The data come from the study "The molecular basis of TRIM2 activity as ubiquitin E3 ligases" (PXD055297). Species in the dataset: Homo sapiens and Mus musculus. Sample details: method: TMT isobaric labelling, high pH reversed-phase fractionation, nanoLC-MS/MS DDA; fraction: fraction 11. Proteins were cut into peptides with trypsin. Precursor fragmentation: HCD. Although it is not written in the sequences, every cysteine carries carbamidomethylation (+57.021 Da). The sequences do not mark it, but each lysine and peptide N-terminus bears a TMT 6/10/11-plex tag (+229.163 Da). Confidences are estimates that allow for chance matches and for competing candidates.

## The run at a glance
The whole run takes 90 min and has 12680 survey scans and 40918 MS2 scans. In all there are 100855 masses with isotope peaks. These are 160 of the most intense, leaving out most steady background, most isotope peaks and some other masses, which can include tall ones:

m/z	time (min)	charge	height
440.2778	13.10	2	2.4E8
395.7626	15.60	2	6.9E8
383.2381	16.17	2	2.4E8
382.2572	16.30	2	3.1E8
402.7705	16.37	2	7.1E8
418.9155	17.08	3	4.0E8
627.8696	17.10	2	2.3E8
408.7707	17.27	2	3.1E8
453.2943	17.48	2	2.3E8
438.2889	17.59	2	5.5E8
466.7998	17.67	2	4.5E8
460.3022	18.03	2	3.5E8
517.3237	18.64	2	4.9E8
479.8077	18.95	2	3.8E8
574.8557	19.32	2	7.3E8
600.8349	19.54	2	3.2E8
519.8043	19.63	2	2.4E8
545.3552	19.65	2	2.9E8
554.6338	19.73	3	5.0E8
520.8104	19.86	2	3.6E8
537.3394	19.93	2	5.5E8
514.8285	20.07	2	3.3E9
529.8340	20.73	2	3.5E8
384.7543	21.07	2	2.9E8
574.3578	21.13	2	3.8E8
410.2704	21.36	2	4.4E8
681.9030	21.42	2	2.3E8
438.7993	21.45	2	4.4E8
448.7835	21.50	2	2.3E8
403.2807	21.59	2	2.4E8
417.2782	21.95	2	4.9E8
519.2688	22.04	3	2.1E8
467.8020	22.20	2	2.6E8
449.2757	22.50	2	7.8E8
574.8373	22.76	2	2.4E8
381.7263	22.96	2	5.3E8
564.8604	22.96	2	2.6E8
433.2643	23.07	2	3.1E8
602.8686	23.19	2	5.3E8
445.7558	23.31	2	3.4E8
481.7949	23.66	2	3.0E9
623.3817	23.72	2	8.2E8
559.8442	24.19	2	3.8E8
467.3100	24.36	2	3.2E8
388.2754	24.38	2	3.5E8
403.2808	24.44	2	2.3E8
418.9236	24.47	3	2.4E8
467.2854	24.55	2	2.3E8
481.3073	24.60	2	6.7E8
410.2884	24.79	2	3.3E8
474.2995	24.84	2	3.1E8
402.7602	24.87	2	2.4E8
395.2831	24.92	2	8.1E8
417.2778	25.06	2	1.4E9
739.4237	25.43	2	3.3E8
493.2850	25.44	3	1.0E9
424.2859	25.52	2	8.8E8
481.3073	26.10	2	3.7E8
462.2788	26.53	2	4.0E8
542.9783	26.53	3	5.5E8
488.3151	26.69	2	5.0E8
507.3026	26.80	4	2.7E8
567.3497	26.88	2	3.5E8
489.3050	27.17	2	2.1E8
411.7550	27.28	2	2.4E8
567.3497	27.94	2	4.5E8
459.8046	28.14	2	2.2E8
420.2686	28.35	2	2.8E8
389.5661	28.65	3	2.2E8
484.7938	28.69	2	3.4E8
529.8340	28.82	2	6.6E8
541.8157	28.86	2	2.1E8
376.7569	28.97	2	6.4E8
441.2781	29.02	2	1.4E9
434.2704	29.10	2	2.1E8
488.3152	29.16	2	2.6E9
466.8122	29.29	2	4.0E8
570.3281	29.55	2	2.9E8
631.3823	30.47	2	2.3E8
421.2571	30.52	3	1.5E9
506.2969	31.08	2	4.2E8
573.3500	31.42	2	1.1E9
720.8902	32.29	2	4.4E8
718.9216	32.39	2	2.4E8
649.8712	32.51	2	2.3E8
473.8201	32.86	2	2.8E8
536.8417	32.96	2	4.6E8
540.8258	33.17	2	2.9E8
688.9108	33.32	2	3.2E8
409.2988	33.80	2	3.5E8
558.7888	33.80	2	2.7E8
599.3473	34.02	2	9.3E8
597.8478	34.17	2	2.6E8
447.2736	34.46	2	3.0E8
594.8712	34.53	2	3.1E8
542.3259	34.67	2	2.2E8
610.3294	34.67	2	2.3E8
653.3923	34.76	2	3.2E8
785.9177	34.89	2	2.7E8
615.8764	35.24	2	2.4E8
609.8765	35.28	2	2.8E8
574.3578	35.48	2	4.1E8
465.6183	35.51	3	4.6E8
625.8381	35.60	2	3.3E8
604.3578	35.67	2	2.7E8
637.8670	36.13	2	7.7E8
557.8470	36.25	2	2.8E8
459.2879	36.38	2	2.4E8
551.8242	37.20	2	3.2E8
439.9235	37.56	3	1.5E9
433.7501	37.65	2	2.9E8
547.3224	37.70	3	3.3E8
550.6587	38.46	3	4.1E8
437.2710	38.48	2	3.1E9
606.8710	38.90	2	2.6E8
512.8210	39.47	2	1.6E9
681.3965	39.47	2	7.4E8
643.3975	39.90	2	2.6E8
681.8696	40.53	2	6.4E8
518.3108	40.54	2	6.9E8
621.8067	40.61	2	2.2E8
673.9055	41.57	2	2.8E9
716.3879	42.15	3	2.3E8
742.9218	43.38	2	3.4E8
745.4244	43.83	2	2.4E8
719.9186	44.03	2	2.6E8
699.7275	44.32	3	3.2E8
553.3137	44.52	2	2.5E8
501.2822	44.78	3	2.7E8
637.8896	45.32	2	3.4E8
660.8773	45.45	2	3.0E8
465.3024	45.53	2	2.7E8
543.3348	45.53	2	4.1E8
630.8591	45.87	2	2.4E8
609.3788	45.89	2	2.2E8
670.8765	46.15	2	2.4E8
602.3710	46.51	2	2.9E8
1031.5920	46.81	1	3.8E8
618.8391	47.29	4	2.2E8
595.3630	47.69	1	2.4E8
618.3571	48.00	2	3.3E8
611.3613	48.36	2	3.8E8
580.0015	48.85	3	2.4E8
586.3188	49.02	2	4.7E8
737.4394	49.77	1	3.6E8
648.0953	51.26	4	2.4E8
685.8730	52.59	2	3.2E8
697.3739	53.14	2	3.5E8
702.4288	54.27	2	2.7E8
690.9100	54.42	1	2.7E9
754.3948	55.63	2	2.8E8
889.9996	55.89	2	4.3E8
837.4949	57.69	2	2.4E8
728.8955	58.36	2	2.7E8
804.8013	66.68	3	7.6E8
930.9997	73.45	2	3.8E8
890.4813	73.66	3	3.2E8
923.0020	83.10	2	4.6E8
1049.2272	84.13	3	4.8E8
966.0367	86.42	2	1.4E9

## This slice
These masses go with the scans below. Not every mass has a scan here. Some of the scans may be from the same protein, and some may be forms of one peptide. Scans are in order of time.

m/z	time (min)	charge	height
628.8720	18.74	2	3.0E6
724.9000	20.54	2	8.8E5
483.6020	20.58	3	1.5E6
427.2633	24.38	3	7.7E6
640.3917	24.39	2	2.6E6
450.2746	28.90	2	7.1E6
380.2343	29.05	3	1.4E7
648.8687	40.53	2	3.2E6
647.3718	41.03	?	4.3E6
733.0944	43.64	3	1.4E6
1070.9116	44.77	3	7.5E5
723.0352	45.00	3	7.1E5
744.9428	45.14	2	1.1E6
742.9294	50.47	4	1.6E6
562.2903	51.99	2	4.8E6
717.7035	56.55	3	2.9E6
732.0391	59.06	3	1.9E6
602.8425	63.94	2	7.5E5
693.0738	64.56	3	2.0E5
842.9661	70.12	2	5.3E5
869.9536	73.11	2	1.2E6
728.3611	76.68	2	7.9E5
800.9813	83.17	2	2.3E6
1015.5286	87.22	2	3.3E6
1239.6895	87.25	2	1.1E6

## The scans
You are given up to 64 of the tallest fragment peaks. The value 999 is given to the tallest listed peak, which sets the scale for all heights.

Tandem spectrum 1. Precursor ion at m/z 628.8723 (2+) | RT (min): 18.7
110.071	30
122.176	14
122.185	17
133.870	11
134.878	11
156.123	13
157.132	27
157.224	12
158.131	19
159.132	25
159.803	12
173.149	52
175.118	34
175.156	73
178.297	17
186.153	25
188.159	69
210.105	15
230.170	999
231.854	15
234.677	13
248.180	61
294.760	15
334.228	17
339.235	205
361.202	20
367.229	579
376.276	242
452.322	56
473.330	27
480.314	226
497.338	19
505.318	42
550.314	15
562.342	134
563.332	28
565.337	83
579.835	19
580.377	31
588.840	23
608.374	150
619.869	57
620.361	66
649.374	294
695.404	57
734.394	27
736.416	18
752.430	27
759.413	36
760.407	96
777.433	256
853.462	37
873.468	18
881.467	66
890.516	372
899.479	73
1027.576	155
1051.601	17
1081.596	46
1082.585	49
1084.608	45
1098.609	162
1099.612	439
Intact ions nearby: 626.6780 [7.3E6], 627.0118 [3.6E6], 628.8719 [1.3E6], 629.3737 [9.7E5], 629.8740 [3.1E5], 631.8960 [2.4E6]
Assignments: 376.276 is y1, 505.318 is y2, 562.342 is y3, 649.374 is y4, 777.433 is y5, 890.516 is y6, 367.229 is b1, 480.314 is b2, 608.374 is b3, 695.404 is b4, 752.430 is b5, 881.467 is b6, 759.413 is y5-H2O, 760.407 is y5-NH3, 339.235 is a1, 452.322 is a2, 580.377 is a3, 619.869 is precursor-H2O 2+, 620.361 is precursor-NH3 2+, 110.071 is Imm-H, 230.170 is whole tag
Leading candidate: HLQSGEK
Estimated probability: 99%
From: Cell cycle and apoptosis regulator protein 2 (Ccar2, Q8VDP4)

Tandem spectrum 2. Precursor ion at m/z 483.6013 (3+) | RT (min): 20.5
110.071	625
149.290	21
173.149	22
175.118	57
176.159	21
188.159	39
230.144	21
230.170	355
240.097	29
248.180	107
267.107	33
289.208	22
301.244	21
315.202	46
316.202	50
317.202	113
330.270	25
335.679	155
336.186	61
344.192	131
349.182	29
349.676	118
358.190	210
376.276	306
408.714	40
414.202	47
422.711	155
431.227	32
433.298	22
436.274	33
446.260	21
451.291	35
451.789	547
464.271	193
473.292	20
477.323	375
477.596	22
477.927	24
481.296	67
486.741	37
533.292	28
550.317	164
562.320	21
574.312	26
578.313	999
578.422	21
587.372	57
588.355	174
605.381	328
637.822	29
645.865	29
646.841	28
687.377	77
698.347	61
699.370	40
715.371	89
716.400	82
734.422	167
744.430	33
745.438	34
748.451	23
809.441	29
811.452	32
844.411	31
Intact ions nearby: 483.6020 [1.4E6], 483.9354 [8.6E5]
Assignments: 376.276 is y1, 477.323 is y2, 605.381 is y3, 734.422 is y4, 317.202 is b1, 464.271 is b2, 578.313 is b3, 715.371 is b4, 358.190 is b4 2+, 844.411 is b5, 422.711 is b5 2+, 486.741 is b6 2+, 587.372 is y3-H2O, 588.355 is y3-NH3, 446.260 is b2-H2O, 698.347 is b4-NH3, 349.182 is b4-H2O 2+, 349.676 is b4-NH3 2+, 414.202 is b5-NH3 2+, 289.208 is a1, 436.274 is a2, 550.317 is a3, 687.377 is a4, 477.596 is precursor-H2O 3+, 477.927 is precursor-NH3 3+, 267.107 is internal-HE, 110.071 is Imm-H, 230.170 is whole tag
Leading candidate: SFNHEQTK
Estimated probability: 99%
From: Protocadherin-19 (Pcdh19, Q80TF3)

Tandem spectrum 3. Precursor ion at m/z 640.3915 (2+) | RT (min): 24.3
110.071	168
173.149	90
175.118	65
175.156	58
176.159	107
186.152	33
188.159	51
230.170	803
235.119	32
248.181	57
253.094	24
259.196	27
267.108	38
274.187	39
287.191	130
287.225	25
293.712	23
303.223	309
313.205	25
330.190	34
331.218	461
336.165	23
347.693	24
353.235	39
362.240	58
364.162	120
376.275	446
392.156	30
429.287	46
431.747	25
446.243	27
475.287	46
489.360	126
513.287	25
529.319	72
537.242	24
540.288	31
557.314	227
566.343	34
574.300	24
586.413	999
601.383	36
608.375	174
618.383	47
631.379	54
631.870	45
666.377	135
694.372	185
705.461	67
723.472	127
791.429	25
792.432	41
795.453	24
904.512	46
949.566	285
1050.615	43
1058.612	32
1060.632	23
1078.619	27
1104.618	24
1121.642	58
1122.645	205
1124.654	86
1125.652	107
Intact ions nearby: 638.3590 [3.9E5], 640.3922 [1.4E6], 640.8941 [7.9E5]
Assignments: 376.275 is y1, 489.360 is y2, 586.413 is y3, 723.472 is y4, 362.240 is y4 2+, 949.566 is y6, 475.287 is y6 2+, 331.218 is b1, 557.314 is b3, 694.372 is b4, 347.693 is b4 2+, 791.429 is b5, 904.512 is b6, 705.461 is y4-H2O, 303.223 is a1, 529.319 is a3, 666.377 is a4, 235.119 is internal-HP, 267.108 is internal-EH, 364.162 is internal-PEH, 574.300 is internal-PEHPL, 110.071 is Imm-H, 230.170 is whole tag
Leading candidate: TPEHPLK
Estimated probability: 95%
From: Cell cycle and apoptosis regulator protein 2 (Ccar2, Q8VDP4)

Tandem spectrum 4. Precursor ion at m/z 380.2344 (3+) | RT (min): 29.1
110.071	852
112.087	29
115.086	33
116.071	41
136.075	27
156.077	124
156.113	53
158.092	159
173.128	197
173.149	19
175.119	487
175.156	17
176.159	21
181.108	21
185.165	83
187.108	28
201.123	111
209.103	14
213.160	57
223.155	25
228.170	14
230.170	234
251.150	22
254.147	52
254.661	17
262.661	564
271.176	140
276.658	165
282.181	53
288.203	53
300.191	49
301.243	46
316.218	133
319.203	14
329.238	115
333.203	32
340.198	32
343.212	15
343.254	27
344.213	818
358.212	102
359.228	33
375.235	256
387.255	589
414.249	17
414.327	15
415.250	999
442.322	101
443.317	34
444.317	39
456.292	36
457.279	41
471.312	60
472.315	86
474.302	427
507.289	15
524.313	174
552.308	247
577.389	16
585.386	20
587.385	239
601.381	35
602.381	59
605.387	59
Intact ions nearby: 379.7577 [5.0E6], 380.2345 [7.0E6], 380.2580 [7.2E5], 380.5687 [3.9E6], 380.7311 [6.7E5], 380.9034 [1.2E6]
Assignments: 175.119 is y1, 288.203 is y2, 375.235 is y3, 474.302 is y4, 587.385 is y5, 344.213 is b1, 415.250 is b2, 552.308 is b3, 276.658 is b3 2+, 333.203 is b4 2+, 158.092 is y1-NH3, 271.176 is y2-NH3, 358.212 is y3-NH3, 456.292 is y4-H2O, 457.279 is y4-NH3, 316.218 is a1, 387.255 is a2, 524.313 is a3, 173.128 is internal-SL-CO, 181.108 is internal-AH-CO, 185.165 is internal-LV-CO, 187.108 is internal-VS, 201.123 is internal-SL, 209.103 is internal-AH, 213.160 is internal-LV, 223.155 is internal-HL-CO, 251.150 is internal-HL, 282.181 is internal-LVS-H2O, 300.191 is internal-LVS, 110.071 is Imm-H, 112.087 is Imm-R-NH3, 230.170 is whole tag
Leading candidate: NAHLVSLR
Estimated probability: 99%
From: 2-oxoglutarate dehydrogenase-like, mitochondrial (Ogdhl, E9Q7L0)

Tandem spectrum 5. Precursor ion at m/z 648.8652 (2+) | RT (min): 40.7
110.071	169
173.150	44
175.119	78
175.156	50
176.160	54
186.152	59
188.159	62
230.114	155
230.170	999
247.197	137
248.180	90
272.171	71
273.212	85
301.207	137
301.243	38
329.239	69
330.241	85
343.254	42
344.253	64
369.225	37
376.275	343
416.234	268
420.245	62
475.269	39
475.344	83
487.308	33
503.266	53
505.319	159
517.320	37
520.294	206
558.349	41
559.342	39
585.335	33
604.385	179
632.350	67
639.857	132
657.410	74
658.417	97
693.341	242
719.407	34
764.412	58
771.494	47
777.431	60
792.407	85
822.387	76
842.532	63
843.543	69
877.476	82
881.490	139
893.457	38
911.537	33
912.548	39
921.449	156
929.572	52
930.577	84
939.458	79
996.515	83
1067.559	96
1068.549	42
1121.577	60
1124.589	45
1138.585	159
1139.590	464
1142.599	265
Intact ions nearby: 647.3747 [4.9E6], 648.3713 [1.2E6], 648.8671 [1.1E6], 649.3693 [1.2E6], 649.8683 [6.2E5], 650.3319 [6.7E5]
Assignments: 376.275 is y1, 505.319 is y2, 604.385 is y3, 881.490 is y5, 996.515 is y6, 301.207 is b1, 416.234 is b2, 503.266 is b3, 693.341 is b4, 792.407 is b5, 921.449 is b6, 487.308 is y2-H2O, 777.431 is y4-NH3, 273.212 is a1, 475.269 is a3, 764.412 is a5, 893.457 is a6, 639.857 is precursor-H2O 2+, 230.170 is whole tag
Leading candidate: ADSW[+3.9949]VEK
Estimated probability: 90%
From: Cell cycle and apoptosis regulator protein 2 (Ccar2, Q8VDP4)

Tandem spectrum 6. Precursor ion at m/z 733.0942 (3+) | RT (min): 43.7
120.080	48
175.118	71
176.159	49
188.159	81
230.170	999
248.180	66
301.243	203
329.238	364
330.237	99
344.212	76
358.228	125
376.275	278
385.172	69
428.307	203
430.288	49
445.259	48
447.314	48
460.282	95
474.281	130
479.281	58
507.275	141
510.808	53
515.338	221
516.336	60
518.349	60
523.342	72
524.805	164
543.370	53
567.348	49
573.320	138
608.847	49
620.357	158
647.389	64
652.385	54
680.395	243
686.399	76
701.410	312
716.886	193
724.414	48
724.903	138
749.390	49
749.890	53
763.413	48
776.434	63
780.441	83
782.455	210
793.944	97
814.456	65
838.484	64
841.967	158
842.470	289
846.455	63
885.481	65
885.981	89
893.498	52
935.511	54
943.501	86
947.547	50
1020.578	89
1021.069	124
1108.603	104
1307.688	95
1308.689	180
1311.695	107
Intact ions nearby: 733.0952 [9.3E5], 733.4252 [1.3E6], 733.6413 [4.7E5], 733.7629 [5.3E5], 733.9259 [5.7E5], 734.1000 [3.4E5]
Assignments: 376.275 is y1, 447.314 is y2, 518.349 is y3, 647.389 is y4, 776.434 is y5, 567.348 is y6 2+, 680.395 is y8 2+, 841.967 is y11 2+, 885.481 is y12 2+, 329.238 is b1, 428.307 is b2, 515.338 is b3, 838.484 is b6, 430.288 is y2-NH3, 301.243 is a1, 230.170 is whole tag, 842.470 is y11 2+ isotope, 885.981 is y12 2+ isotope
Leading candidate: VVSPPEPEKEEAAK
Estimated probability: 99%
From: Cell cycle and apoptosis regulator protein 2 (Ccar2, Q8VDP4)

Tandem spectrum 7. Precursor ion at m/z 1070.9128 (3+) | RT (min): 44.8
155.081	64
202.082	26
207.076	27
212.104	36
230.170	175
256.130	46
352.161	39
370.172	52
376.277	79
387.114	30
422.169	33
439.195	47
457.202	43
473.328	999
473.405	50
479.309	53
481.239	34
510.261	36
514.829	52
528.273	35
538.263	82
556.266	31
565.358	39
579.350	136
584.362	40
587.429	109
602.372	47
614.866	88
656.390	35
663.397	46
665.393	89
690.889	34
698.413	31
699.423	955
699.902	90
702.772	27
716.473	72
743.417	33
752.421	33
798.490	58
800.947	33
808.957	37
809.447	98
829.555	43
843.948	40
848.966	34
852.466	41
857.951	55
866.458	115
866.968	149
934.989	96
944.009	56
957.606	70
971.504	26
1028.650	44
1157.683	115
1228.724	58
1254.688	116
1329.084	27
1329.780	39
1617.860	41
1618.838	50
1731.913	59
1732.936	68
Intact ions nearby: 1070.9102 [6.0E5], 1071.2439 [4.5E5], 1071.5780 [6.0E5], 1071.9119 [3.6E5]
Assignments: 376.277 is y1, 473.328 is y2, 602.372 is y3, 699.423 is y4, 798.490 is y5, 1254.688 is y10, 587.429 is b1, 716.473 is b2, 829.555 is b3, 957.606 is b4, 479.309 is b4 2+, 1028.650 is b5, 514.829 is b5 2+, 1157.683 is b6, 579.350 is b6 2+, 1228.724 is b7, 614.866 is b7 2+, 1329.780 is b8, 665.393 is b8 2+, 752.421 is b10 2+, 1617.860 is b11, 809.447 is b11 2+, 1731.913 is b12, 866.458 is b12 2+, 584.362 is y3-H2O, 656.390 is b8-H2O 2+, 699.902 is b9-H2O 2+, 743.417 is b10-H2O 2+, 857.951 is b12-NH3 2+, 934.989 is b14-NH3 2+, 155.081 is internal-PG, 202.082 is internal-SN, 212.104 is internal-NP, 256.130 is internal-PGT, 370.172 is internal-PGTN, 457.202 is internal-PGTNS, 481.239 is internal-PGAPGT, 230.170 is whole tag
Leading candidate: KELQAEATSSNNPGAPGTNSVPEPK
Estimated probability: 99%
From: UBX domain-containing protein 6 (Ubxn6, Q99PL6)

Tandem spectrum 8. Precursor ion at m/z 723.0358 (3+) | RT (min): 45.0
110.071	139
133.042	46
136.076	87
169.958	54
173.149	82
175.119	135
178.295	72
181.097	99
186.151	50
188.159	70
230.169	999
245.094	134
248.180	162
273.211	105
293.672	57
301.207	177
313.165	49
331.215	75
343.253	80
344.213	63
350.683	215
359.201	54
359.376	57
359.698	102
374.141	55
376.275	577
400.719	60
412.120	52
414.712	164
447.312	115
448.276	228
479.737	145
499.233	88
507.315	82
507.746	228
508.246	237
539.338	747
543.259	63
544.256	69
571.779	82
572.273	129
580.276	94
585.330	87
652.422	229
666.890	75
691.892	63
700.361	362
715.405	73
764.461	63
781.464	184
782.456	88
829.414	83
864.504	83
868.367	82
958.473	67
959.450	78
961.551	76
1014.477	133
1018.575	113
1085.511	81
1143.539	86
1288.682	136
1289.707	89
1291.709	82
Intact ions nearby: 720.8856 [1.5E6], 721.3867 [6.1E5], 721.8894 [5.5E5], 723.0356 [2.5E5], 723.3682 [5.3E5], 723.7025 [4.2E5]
Assignments: 376.275 is y1, 539.338 is y2, 652.422 is y3, 781.464 is y4, 301.207 is b1, 448.276 is b2, 585.330 is b3, 700.361 is b4, 350.683 is b4 2+, 414.712 is b5 2+, 1014.477 is b7, 507.746 is b7 2+, 1085.511 is b8, 543.259 is b8 2+, 571.779 is b9 2+, 864.504 is y5-CH4SO, 961.551 is y6-CH4SO, 1018.575 is y7-CH4SO, 499.233 is b7-NH3 2+, 273.211 is a1, 245.094 is internal-PM[+15.9949], 110.071 is Imm-H, 136.076 is Imm-Y, 230.169 is whole tag, 508.246 is b7 2+ isotope
Leading candidate: AFHDQEGAGPM[+15.9949]EIYK
Estimated probability: 99%
From: DNA (cytosine-5)-methyltransferase 3-like (Dnmt3l, Q9CWR8)

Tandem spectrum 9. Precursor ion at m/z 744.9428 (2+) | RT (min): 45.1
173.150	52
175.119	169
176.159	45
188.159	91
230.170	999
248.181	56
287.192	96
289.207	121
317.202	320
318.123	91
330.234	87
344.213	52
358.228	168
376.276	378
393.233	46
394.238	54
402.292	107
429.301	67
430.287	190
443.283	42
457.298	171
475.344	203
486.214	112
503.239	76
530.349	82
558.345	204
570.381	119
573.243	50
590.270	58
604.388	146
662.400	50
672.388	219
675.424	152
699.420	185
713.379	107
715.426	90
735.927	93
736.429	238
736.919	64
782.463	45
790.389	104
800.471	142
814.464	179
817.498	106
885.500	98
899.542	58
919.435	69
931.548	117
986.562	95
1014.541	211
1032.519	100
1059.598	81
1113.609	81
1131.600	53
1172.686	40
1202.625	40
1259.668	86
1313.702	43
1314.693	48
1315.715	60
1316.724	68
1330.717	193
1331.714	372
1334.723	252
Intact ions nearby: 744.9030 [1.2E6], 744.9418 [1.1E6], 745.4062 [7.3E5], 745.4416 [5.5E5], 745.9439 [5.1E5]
Assignments: 376.276 is y1, 475.344 is y2, 604.388 is y3, 675.424 is y4, 817.498 is y6, 931.548 is y7, 1059.598 is y8, 1172.686 is y9, 317.202 is b1, 430.287 is b2, 558.345 is b3, 672.388 is b4, 814.464 is b6, 885.500 is b7, 1014.541 is b8, 1113.609 is b9, 800.471 is y6-NH3, 289.207 is a1, 402.292 is a2, 530.349 is a3, 736.429 is precursor-NH3 2+, 230.170 is whole tag
Leading candidate: SLQNAAAEVK
Estimated probability: 99%
From: Serine/threonine-protein kinase RIO1 (Riok1, Q922Q2)
Probably mixed in: GAVLETVSPACR (2+, m/z 744.91): 175.119 is y1, 358.228 is b2, 457.298 is b3, 503.239 is y4, 570.381 is b4, 590.270 is y5, 699.420 is b5, 790.389 is y7, 899.542 is b7, 919.435 is y8, 1032.519 is y9, 1202.625 is y11, 1314.693 is b11

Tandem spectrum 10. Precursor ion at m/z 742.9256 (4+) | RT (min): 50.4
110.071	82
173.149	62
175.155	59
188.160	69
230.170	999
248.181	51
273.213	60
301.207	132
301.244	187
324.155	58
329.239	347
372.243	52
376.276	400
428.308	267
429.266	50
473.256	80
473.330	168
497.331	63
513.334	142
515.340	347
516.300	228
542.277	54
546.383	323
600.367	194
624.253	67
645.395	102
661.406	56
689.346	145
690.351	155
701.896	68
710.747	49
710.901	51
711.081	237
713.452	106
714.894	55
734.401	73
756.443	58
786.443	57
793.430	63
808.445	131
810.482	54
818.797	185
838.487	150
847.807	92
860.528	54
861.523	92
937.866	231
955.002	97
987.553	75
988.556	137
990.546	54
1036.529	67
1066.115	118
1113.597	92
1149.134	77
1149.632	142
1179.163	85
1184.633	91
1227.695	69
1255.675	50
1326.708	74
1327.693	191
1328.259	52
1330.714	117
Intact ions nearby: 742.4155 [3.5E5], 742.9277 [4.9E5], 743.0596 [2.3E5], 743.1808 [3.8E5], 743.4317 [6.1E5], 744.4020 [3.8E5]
Compared with scan 6, this peptide measures about 771.41 Da heavier. Shared peaks include that scan's b1, b2, b3, b6 and y1. Moved by the same mass, divided by the ion's charge: that scan's y8 2+ to 1066.115 (y13 2+ here), y11 2+ to 1227.695 (y16 2+ here).
Assignments: 376.276 is y1, 546.383 is y3, 661.406 is y4, 645.395 is y8 2+, 1066.115 is y13 2+, 711.081 is y13 3+, 1179.163 is y15 2+, 786.443 is y15 3+, 1227.695 is y16 2+, 818.797 is y16 3+, 847.807 is y17 3+, 329.239 is b1, 428.308 is b2, 515.340 is b3, 838.487 is b6, 808.445 is b16 3+, 497.331 is b3-H2O, 301.244 is a1, 324.155 is internal-PPE, 230.170 is whole tag
Leading candidate: VVSPPEPEKEEAAKEDAVK
Estimated probability: 90%
From: Cell cycle and apoptosis regulator protein 2 (Ccar2, Q8VDP4)

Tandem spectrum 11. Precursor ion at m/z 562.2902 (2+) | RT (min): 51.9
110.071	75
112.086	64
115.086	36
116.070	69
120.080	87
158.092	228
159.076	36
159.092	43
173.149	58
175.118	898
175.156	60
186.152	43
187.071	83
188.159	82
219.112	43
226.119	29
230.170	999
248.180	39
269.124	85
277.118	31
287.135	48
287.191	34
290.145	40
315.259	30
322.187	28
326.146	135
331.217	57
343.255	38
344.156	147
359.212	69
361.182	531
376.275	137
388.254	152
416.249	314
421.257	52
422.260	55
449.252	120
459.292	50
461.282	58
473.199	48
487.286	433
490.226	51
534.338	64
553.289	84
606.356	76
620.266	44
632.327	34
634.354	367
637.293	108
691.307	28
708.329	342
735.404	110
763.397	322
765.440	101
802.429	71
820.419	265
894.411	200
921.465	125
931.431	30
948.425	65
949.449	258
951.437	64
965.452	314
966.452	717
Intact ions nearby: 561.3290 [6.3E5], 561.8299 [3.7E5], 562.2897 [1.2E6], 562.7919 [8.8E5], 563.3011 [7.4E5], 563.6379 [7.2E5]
Assignments: 175.118 is y1, 361.182 is y3, 490.226 is y4, 637.293 is y5, 708.329 is y6, 416.249 is b1, 487.286 is b2, 634.354 is b3, 763.397 is b4, 820.419 is b5, 158.092 is y1-NH3, 287.135 is y2-NH3, 344.156 is y3-NH3, 473.199 is y4-NH3, 620.266 is y5-NH3, 691.307 is y6-NH3, 388.254 is a1, 459.292 is a2, 606.356 is a3, 735.404 is a4, 553.289 is precursor-H2O 2+, 159.076 is internal-EG-CO, 187.071 is internal-EG, 219.112 is internal-AF, 277.118 is internal-FE, 112.086 is Imm-R-NH3, 120.080 is Imm-F, 159.092 is Imm-W, 230.170 is whole tag
Leading candidate: WAFEGER
Estimated probability: 99%
From: Mevalonate kinase (Mvk, Q3UEB4)

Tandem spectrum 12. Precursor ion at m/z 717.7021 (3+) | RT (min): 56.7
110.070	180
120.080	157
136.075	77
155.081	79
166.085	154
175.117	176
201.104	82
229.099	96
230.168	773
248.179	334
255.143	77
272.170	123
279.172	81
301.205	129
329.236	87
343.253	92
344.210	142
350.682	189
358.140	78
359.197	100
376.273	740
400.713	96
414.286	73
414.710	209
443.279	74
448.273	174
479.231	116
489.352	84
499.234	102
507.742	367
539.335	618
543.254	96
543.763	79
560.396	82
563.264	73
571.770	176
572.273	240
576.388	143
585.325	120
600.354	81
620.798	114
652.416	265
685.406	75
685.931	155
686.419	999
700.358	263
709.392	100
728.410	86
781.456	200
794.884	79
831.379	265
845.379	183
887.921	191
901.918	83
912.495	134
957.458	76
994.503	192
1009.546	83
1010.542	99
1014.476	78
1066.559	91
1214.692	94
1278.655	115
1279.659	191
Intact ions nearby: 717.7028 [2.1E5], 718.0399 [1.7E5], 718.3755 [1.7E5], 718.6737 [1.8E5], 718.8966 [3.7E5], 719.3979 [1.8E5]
Against scan 8, the neutral mass is about 16.00 Da lighter. The peaks in common include that scan's b7, b7 2+, b8 2+, b9 2+, y1, y2, y3 and y4.
Assignments: 376.273 is y1, 539.335 is y2, 652.416 is y3, 781.456 is y4, 912.495 is y5, 1009.546 is y6, 1066.559 is y7, 301.205 is b1, 448.273 is b2, 585.325 is b3, 700.358 is b4, 350.682 is b4 2+, 414.710 is b5 2+, 957.458 is b6, 479.231 is b6 2+, 1014.476 is b7, 507.742 is b7 2+, 543.254 is b8 2+, 571.770 is b9 2+, 499.234 is b7-NH3 2+, 155.081 is internal-GP, 201.104 is internal-PM-CO, 229.099 is internal-PM, 358.140 is internal-PME, 110.070 is Imm-H, 120.080 is Imm-F, 136.075 is Imm-Y, 230.168 is whole tag, 572.273 is b9 2+ isotope, 1010.542 is y6 isotope
Leading candidate: AFHDQEGAGPMEIYK
Estimated probability: 99%
From: DNA (cytosine-5)-methyltransferase 3-like (Dnmt3l, Q9CWR8)

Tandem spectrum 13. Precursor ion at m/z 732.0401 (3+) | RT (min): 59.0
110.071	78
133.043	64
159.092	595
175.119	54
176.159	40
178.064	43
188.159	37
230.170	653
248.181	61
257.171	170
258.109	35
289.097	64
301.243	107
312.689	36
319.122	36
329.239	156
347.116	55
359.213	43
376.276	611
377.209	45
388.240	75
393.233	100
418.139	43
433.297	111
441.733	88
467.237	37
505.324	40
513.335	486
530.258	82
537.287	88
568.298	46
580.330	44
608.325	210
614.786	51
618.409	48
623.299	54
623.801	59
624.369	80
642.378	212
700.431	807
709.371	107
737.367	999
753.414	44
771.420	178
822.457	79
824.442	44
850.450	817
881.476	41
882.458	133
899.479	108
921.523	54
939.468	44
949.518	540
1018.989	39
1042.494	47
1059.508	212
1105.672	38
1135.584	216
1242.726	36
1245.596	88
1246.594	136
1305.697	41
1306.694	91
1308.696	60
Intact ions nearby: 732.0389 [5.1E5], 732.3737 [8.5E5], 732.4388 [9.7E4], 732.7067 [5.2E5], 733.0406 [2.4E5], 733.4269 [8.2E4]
Assignments: 376.276 is y1, 513.335 is y2, 257.171 is y2 2+, 642.378 is y3, 771.420 is y4, 899.479 is y5, 1059.508 is y6, 530.258 is y6 2+, 1245.596 is y7, 623.299 is y7 2+, 393.233 is b1, 537.287 is b3, 608.325 is b4, 737.367 is b5, 850.450 is b6, 949.518 is b7, 624.369 is y3-H2O, 312.689 is y3-H2O 2+, 753.414 is y4-H2O, 377.209 is y4-H2O 2+, 881.476 is y5-H2O, 882.458 is y5-NH3, 441.733 is y5-NH3 2+, 614.786 is y7-NH3 2+, 580.330 is a4, 709.371 is a5, 822.457 is a6, 921.523 is a7, 258.109 is internal-QE, 289.097 is internal-CQ, 319.122 is internal-WC-CO, 347.116 is internal-WC, 418.139 is internal-CQE, 110.071 is Imm-H, 133.043 is Imm-C(cam), 159.092 is Imm-W, 230.170 is whole tag, 623.801 is y7 2+ isotope
Leading candidate: YSGAELVWCQEEHK
Estimated probability: 99%
From: 2-oxoglutarate dehydrogenase-like, mitochondrial (Ogdhl, E9Q7L0)

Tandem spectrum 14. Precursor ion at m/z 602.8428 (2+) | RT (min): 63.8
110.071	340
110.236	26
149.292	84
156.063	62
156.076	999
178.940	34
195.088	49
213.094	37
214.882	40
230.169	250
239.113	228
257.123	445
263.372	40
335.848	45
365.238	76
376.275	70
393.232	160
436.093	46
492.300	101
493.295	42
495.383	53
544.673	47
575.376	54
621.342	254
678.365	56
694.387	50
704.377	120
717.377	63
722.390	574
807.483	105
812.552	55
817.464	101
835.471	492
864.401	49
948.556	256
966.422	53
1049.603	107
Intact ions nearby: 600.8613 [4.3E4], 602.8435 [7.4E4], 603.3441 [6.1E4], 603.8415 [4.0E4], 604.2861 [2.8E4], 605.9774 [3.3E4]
Assignments: 156.076 is y1, 257.123 is y2, 393.232 is b1, 492.300 is b2, 621.342 is b3, 722.390 is b4, 835.471 is b5, 948.556 is b6, 1049.603 is b7, 239.113 is y2-H2O, 704.377 is b4-H2O, 817.464 is b5-H2O, 365.238 is a1, 807.483 is a5, 110.071 is Imm-H, 230.169 is whole tag
Leading candidate: YVETLLTH
Estimated probability: 99%
From: Non-structural maintenance of chromosomes element 4 (Nsmce4a, G3XA30)

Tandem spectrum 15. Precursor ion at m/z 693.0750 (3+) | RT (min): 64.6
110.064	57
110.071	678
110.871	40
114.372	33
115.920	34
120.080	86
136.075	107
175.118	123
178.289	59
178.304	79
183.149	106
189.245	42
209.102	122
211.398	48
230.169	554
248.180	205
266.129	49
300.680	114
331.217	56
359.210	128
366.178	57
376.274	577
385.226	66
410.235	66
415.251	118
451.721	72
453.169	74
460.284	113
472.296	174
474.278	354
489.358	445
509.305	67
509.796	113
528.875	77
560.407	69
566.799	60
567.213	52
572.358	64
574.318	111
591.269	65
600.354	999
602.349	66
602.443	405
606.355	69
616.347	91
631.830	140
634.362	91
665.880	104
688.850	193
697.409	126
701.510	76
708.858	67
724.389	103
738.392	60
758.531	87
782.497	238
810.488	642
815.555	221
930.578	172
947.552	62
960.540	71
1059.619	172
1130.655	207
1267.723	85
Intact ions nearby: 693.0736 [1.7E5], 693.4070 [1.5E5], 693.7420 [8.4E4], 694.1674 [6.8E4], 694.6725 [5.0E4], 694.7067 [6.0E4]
Assignments: 376.274 is y1, 489.358 is y2, 602.443 is y3, 701.510 is y4, 758.531 is y5, 815.555 is y6, 930.578 is y7, 1059.619 is y8, 1130.655 is y9, 1267.723 is y10, 634.362 is y10 2+, 359.210 is b1, 472.296 is b2, 600.354 is b3, 697.409 is b4, 810.488 is b5, 947.552 is b6, 474.278 is b6 2+, 509.796 is b7 2+, 574.318 is b8 2+, 631.830 is b9 2+, 688.850 is b11 2+, 738.392 is b12 2+, 331.217 is a1, 572.358 is a3, 782.497 is a5, 209.102 is internal-HA, 453.169 is internal-HAED, 110.071 is Imm-H, 230.169 is whole tag
Leading candidate: ELQPIHAEDGGVLLK
Estimated probability: 99%
From: Serine/threonine-protein kinase RIO1 (Riok1, Q922Q2)

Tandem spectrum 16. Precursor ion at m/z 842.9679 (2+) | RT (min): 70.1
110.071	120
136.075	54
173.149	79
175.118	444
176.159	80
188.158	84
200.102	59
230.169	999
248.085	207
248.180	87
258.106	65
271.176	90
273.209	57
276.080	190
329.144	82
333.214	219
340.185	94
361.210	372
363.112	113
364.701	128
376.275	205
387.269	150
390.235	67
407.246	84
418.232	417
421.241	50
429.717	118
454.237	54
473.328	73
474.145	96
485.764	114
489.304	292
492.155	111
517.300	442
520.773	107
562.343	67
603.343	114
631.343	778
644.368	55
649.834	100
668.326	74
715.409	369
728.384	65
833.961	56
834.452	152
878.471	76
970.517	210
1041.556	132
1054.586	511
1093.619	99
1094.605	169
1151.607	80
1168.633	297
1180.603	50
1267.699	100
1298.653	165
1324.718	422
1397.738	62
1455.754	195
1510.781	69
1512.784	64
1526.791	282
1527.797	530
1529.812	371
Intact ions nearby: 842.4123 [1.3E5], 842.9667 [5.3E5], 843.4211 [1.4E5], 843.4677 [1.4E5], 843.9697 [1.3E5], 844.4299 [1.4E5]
Assignments: 175.118 is y1, 387.269 is y3, 644.368 is y5, 715.409 is y6, 1054.586 is y9, 1168.633 is y10, 1267.699 is y11, 1324.718 is y12, 361.210 is b1, 418.232 is b2, 517.300 is b3, 631.343 is b4, 728.384 is b5, 970.517 is b7, 1041.556 is b8, 1298.653 is b10, 1397.738 is b11, 271.176 is y2-NH3, 1151.607 is b9-H2O, 333.214 is a1, 390.235 is a2, 489.304 is a3, 603.343 is a4, 833.961 is precursor-H2O 2+, 834.452 is precursor-NH3 2+, 200.102 is internal-AQ, 258.106 is internal-QE, 329.144 is internal-EAQ, 340.185 is internal-PLE, 668.326 is internal-PLEAQE, 230.169 is whole tag
Leading candidate: MGVNPLEAQEVIR
Estimated probability: 99%
From: Non-structural maintenance of chromosomes element 4 (Nsmce4a, G3XA30)

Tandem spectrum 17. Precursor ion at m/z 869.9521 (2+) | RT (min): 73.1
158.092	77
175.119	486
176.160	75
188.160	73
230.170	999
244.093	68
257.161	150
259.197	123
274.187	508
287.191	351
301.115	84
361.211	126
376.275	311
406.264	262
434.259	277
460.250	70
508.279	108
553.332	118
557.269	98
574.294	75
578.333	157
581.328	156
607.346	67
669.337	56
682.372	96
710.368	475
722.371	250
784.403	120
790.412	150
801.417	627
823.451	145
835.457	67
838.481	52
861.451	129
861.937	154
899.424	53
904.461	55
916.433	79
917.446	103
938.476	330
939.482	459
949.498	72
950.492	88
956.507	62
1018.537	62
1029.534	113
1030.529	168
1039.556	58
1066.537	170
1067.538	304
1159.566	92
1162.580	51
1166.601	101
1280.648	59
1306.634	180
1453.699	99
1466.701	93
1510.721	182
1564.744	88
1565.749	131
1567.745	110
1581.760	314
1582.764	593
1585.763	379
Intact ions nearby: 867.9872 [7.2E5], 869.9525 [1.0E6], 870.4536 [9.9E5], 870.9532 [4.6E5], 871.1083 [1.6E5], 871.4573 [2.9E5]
Assignments: 175.119 is y1, 274.187 is y2, 460.250 is y4, 574.294 is y5, 801.417 is y7, 1029.534 is y9, 287.191 is b1, 434.259 is b2, 581.328 is b3, 710.368 is b4, 823.451 is b5, 938.476 is b6, 1066.537 is b7, 158.092 is y1-NH3, 257.161 is y2-NH3, 557.269 is y5-NH3, 784.403 is y7-NH3, 899.424 is y8-NH3, 259.197 is a1, 406.264 is a2, 553.332 is a3, 682.372 is a4, 244.093 is internal-DQ, 301.115 is internal-NGE, 230.170 is whole tag
Leading candidate: GFFEIDQVNGEVR
Estimated probability: 99%
From: Protocadherin-19 (Pcdh19, Q80TF3)

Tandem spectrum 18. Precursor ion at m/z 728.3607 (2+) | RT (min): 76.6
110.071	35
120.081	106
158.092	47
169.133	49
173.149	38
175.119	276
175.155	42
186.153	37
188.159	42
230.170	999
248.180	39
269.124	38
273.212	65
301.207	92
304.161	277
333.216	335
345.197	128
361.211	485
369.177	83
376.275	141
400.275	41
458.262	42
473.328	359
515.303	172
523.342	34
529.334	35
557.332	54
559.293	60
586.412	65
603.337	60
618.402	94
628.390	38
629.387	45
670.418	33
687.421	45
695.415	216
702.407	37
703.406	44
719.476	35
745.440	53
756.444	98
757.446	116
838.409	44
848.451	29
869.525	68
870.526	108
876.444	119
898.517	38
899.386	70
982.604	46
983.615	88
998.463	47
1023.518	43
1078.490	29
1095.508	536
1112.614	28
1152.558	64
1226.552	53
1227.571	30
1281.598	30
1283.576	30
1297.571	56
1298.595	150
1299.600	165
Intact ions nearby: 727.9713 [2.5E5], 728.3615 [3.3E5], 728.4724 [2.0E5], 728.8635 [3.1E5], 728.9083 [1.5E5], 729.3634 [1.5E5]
Assignments: 175.119 is y1, 304.161 is y2, 899.386 is y7, 998.463 is y8, 1095.508 is y9, 361.211 is b1, 458.262 is b2, 557.332 is b3, 876.444 is b6, 1023.518 is b7, 1152.558 is b8, 1281.598 is b9, 158.092 is y1-NH3, 1078.490 is y9-NH3, 333.216 is a1, 529.334 is a3, 848.451 is a6, 369.177 is internal-PVGD, 120.081 is Imm-F, 230.170 is whole tag
Leading candidate: MPVGDFFEER
Estimated probability: 99%
From: Bromodomain adjacent to zinc finger domain protein 2A (Baz2a, Q91YE5)
Probably mixed in: AVDLQILPK (2+, m/z 727.97): 376.275 is y1, 400.275 is b2, 473.328 is y2, 515.303 is b3, 586.412 is y3, 628.390 is b4, 756.444 is b5, 869.525 is b6

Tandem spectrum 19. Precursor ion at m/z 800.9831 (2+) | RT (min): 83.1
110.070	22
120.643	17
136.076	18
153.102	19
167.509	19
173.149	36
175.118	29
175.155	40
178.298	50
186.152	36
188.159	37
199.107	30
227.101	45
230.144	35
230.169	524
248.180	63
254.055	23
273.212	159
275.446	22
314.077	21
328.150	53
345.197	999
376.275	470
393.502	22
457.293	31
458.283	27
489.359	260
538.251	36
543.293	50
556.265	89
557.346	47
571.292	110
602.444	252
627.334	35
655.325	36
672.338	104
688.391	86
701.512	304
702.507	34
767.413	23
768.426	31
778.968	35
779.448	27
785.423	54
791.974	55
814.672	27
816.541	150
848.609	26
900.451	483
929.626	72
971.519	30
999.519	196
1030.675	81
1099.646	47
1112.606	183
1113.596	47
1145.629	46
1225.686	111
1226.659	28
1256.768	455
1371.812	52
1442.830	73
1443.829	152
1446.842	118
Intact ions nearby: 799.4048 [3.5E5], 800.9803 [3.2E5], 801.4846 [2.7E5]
Assignments: 376.275 is y1, 489.359 is y2, 602.444 is y3, 701.512 is y4, 816.541 is y5, 929.626 is y6, 1030.675 is y7, 1256.768 is y9, 345.197 is b1, 571.292 is b3, 672.338 is b4, 785.423 is b5, 900.451 is b6, 999.519 is b7, 1112.606 is b8, 1225.686 is b9, 767.413 is b5-H2O, 543.293 is a3, 971.519 is a7, 791.974 is precursor-H2O 2+, 199.107 is internal-PE-CO, 227.101 is internal-PE, 328.150 is internal-PET, 556.265 is internal-PETLD, 655.325 is internal-PETLDV, 230.169 is whole tag
Leading candidate: DPETLDVLLK
Estimated probability: 99%
From: Bromodomain adjacent to zinc finger domain protein 2A (Baz2a, Q91YE5)

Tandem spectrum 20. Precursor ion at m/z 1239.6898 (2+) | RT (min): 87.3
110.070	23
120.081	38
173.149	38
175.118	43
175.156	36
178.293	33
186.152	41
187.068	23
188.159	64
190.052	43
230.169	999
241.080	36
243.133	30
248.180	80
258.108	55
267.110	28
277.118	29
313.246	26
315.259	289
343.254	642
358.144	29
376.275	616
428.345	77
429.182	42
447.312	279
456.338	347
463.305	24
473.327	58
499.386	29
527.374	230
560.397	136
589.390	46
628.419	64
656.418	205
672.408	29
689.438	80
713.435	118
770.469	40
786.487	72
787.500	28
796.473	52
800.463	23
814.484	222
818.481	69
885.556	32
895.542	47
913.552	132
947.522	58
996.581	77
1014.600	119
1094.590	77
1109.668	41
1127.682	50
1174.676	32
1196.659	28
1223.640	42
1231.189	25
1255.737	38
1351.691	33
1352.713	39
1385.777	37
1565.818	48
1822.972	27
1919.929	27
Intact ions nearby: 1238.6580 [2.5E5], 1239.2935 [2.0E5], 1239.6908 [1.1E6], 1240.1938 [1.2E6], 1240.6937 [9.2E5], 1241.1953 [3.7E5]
Assignments: 376.275 is y1, 447.312 is y2, 560.397 is y3, 689.438 is y4, 818.481 is y5, 947.522 is y6, 1094.590 is y7, 1223.640 is y8, 1351.691 is y9, 1565.818 is y11, 1822.972 is y14, 343.254 is b1, 456.338 is b2, 527.374 is b3, 656.418 is b4, 713.435 is b5, 814.484 is b6, 913.552 is b7, 1014.600 is b8, 1127.682 is b9, 1255.737 is b10, 672.408 is y4-NH3, 800.463 is y5-H2O, 796.473 is b6-H2O, 895.542 is b7-H2O, 1109.668 is b9-H2O, 315.259 is a1, 428.345 is a2, 628.419 is a4, 786.487 is a6, 885.556 is a7, 243.133 is internal-EI, 258.108 is internal-QE, 277.118 is internal-EF, 120.081 is Imm-F, 230.169 is whole tag
Leading candidate: LIAEGTVTLQEFEEEIAK
Estimated probability: 99%
From: 2-oxoglutarate dehydrogenase-like, mitochondrial (Ogdhl, E9Q7L0)

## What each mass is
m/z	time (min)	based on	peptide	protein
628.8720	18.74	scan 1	HLQSGEK	Ccar2
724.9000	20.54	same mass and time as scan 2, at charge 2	SFNHEQTK	Pcdh19
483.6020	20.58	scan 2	SFNHEQTK	Pcdh19
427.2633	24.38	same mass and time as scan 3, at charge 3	TPEHPLK	Ccar2
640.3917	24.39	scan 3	TPEHPLK	Ccar2
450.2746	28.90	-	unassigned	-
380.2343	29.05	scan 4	NAHLVSLR	Ogdhl
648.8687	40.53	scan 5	ADSW[+3.9949]VEK	Ccar2
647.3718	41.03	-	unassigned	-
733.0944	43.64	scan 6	VVSPPEPEKEEAAK	Ccar2
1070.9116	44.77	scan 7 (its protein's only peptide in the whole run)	KELQAEATSSNNPGAPGTNSVPEPK	Ubxn6 (rests on one peptide)
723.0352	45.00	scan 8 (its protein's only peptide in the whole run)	AFHDQEGAGPM[+15.9949]EIYK	Dnmt3l (rests on one peptide)
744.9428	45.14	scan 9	SLQNAAAEVK	Riok1
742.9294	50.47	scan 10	VVSPPEPEKEEAAKEDAVK	Ccar2
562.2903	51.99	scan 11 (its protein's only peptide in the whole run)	WAFEGER	Mvk (rests on one peptide)
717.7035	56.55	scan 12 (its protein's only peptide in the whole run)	AFHDQEGAGPMEIYK	Dnmt3l (rests on one peptide)
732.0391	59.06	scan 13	YSGAELVWCQEEHK	Ogdhl
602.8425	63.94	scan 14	YVETLLTH	Nsmce4a
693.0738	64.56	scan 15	ELQPIHAEDGGVLLK	Riok1
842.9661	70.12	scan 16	MGVNPLEAQEVIR	Nsmce4a
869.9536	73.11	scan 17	GFFEIDQVNGEVR	Pcdh19
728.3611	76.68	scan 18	MPVGDFFEER	Baz2a
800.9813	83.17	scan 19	DPETLDVLLK	Baz2a
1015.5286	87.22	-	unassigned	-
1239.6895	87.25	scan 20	LIAEGTVTLQEFEEEIAK	Ogdhl

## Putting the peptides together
- Scans 1, 3, 5, 6 and 10: 5 peptides of Cell cycle and apoptosis regulator protein 2 (Ccar2, Q8VDP4). These scans cover residues 48-54, 338-344, 566-584 and 909-915 of its 922 residues.
- Scans 2 and 17: 2 peptides of Protocadherin-19 (Pcdh19, Q80TF3). These scans cover residues 520-527 and 613-625 of its 1145 residues.
- Scans 4, 13 and 20: 3 peptides of 2-oxoglutarate dehydrogenase-like, mitochondrial (Ogdhl, E9Q7L0). These scans cover residues 550-567, 953-966 and 1005-1012 of its 1029 residues.
- Scans 9 and 15: 2 peptides of Serine/threonine-protein kinase RIO1 (Riok1, Q922Q2). These scans cover residues 28-52 of its 567 residues.
- Scans 14 and 16: 2 peptides of Non-structural maintenance of chromosomes element 4 (Nsmce4a, G3XA30). These scans cover residues 160-180 of its 381 residues.
- Scans 18 and 19: 2 peptides of Bromodomain adjacent to zinc finger domain protein 2A (Baz2a, Q91YE5). These scans cover residues 608-617 and 1430-1439 of its 1889 residues.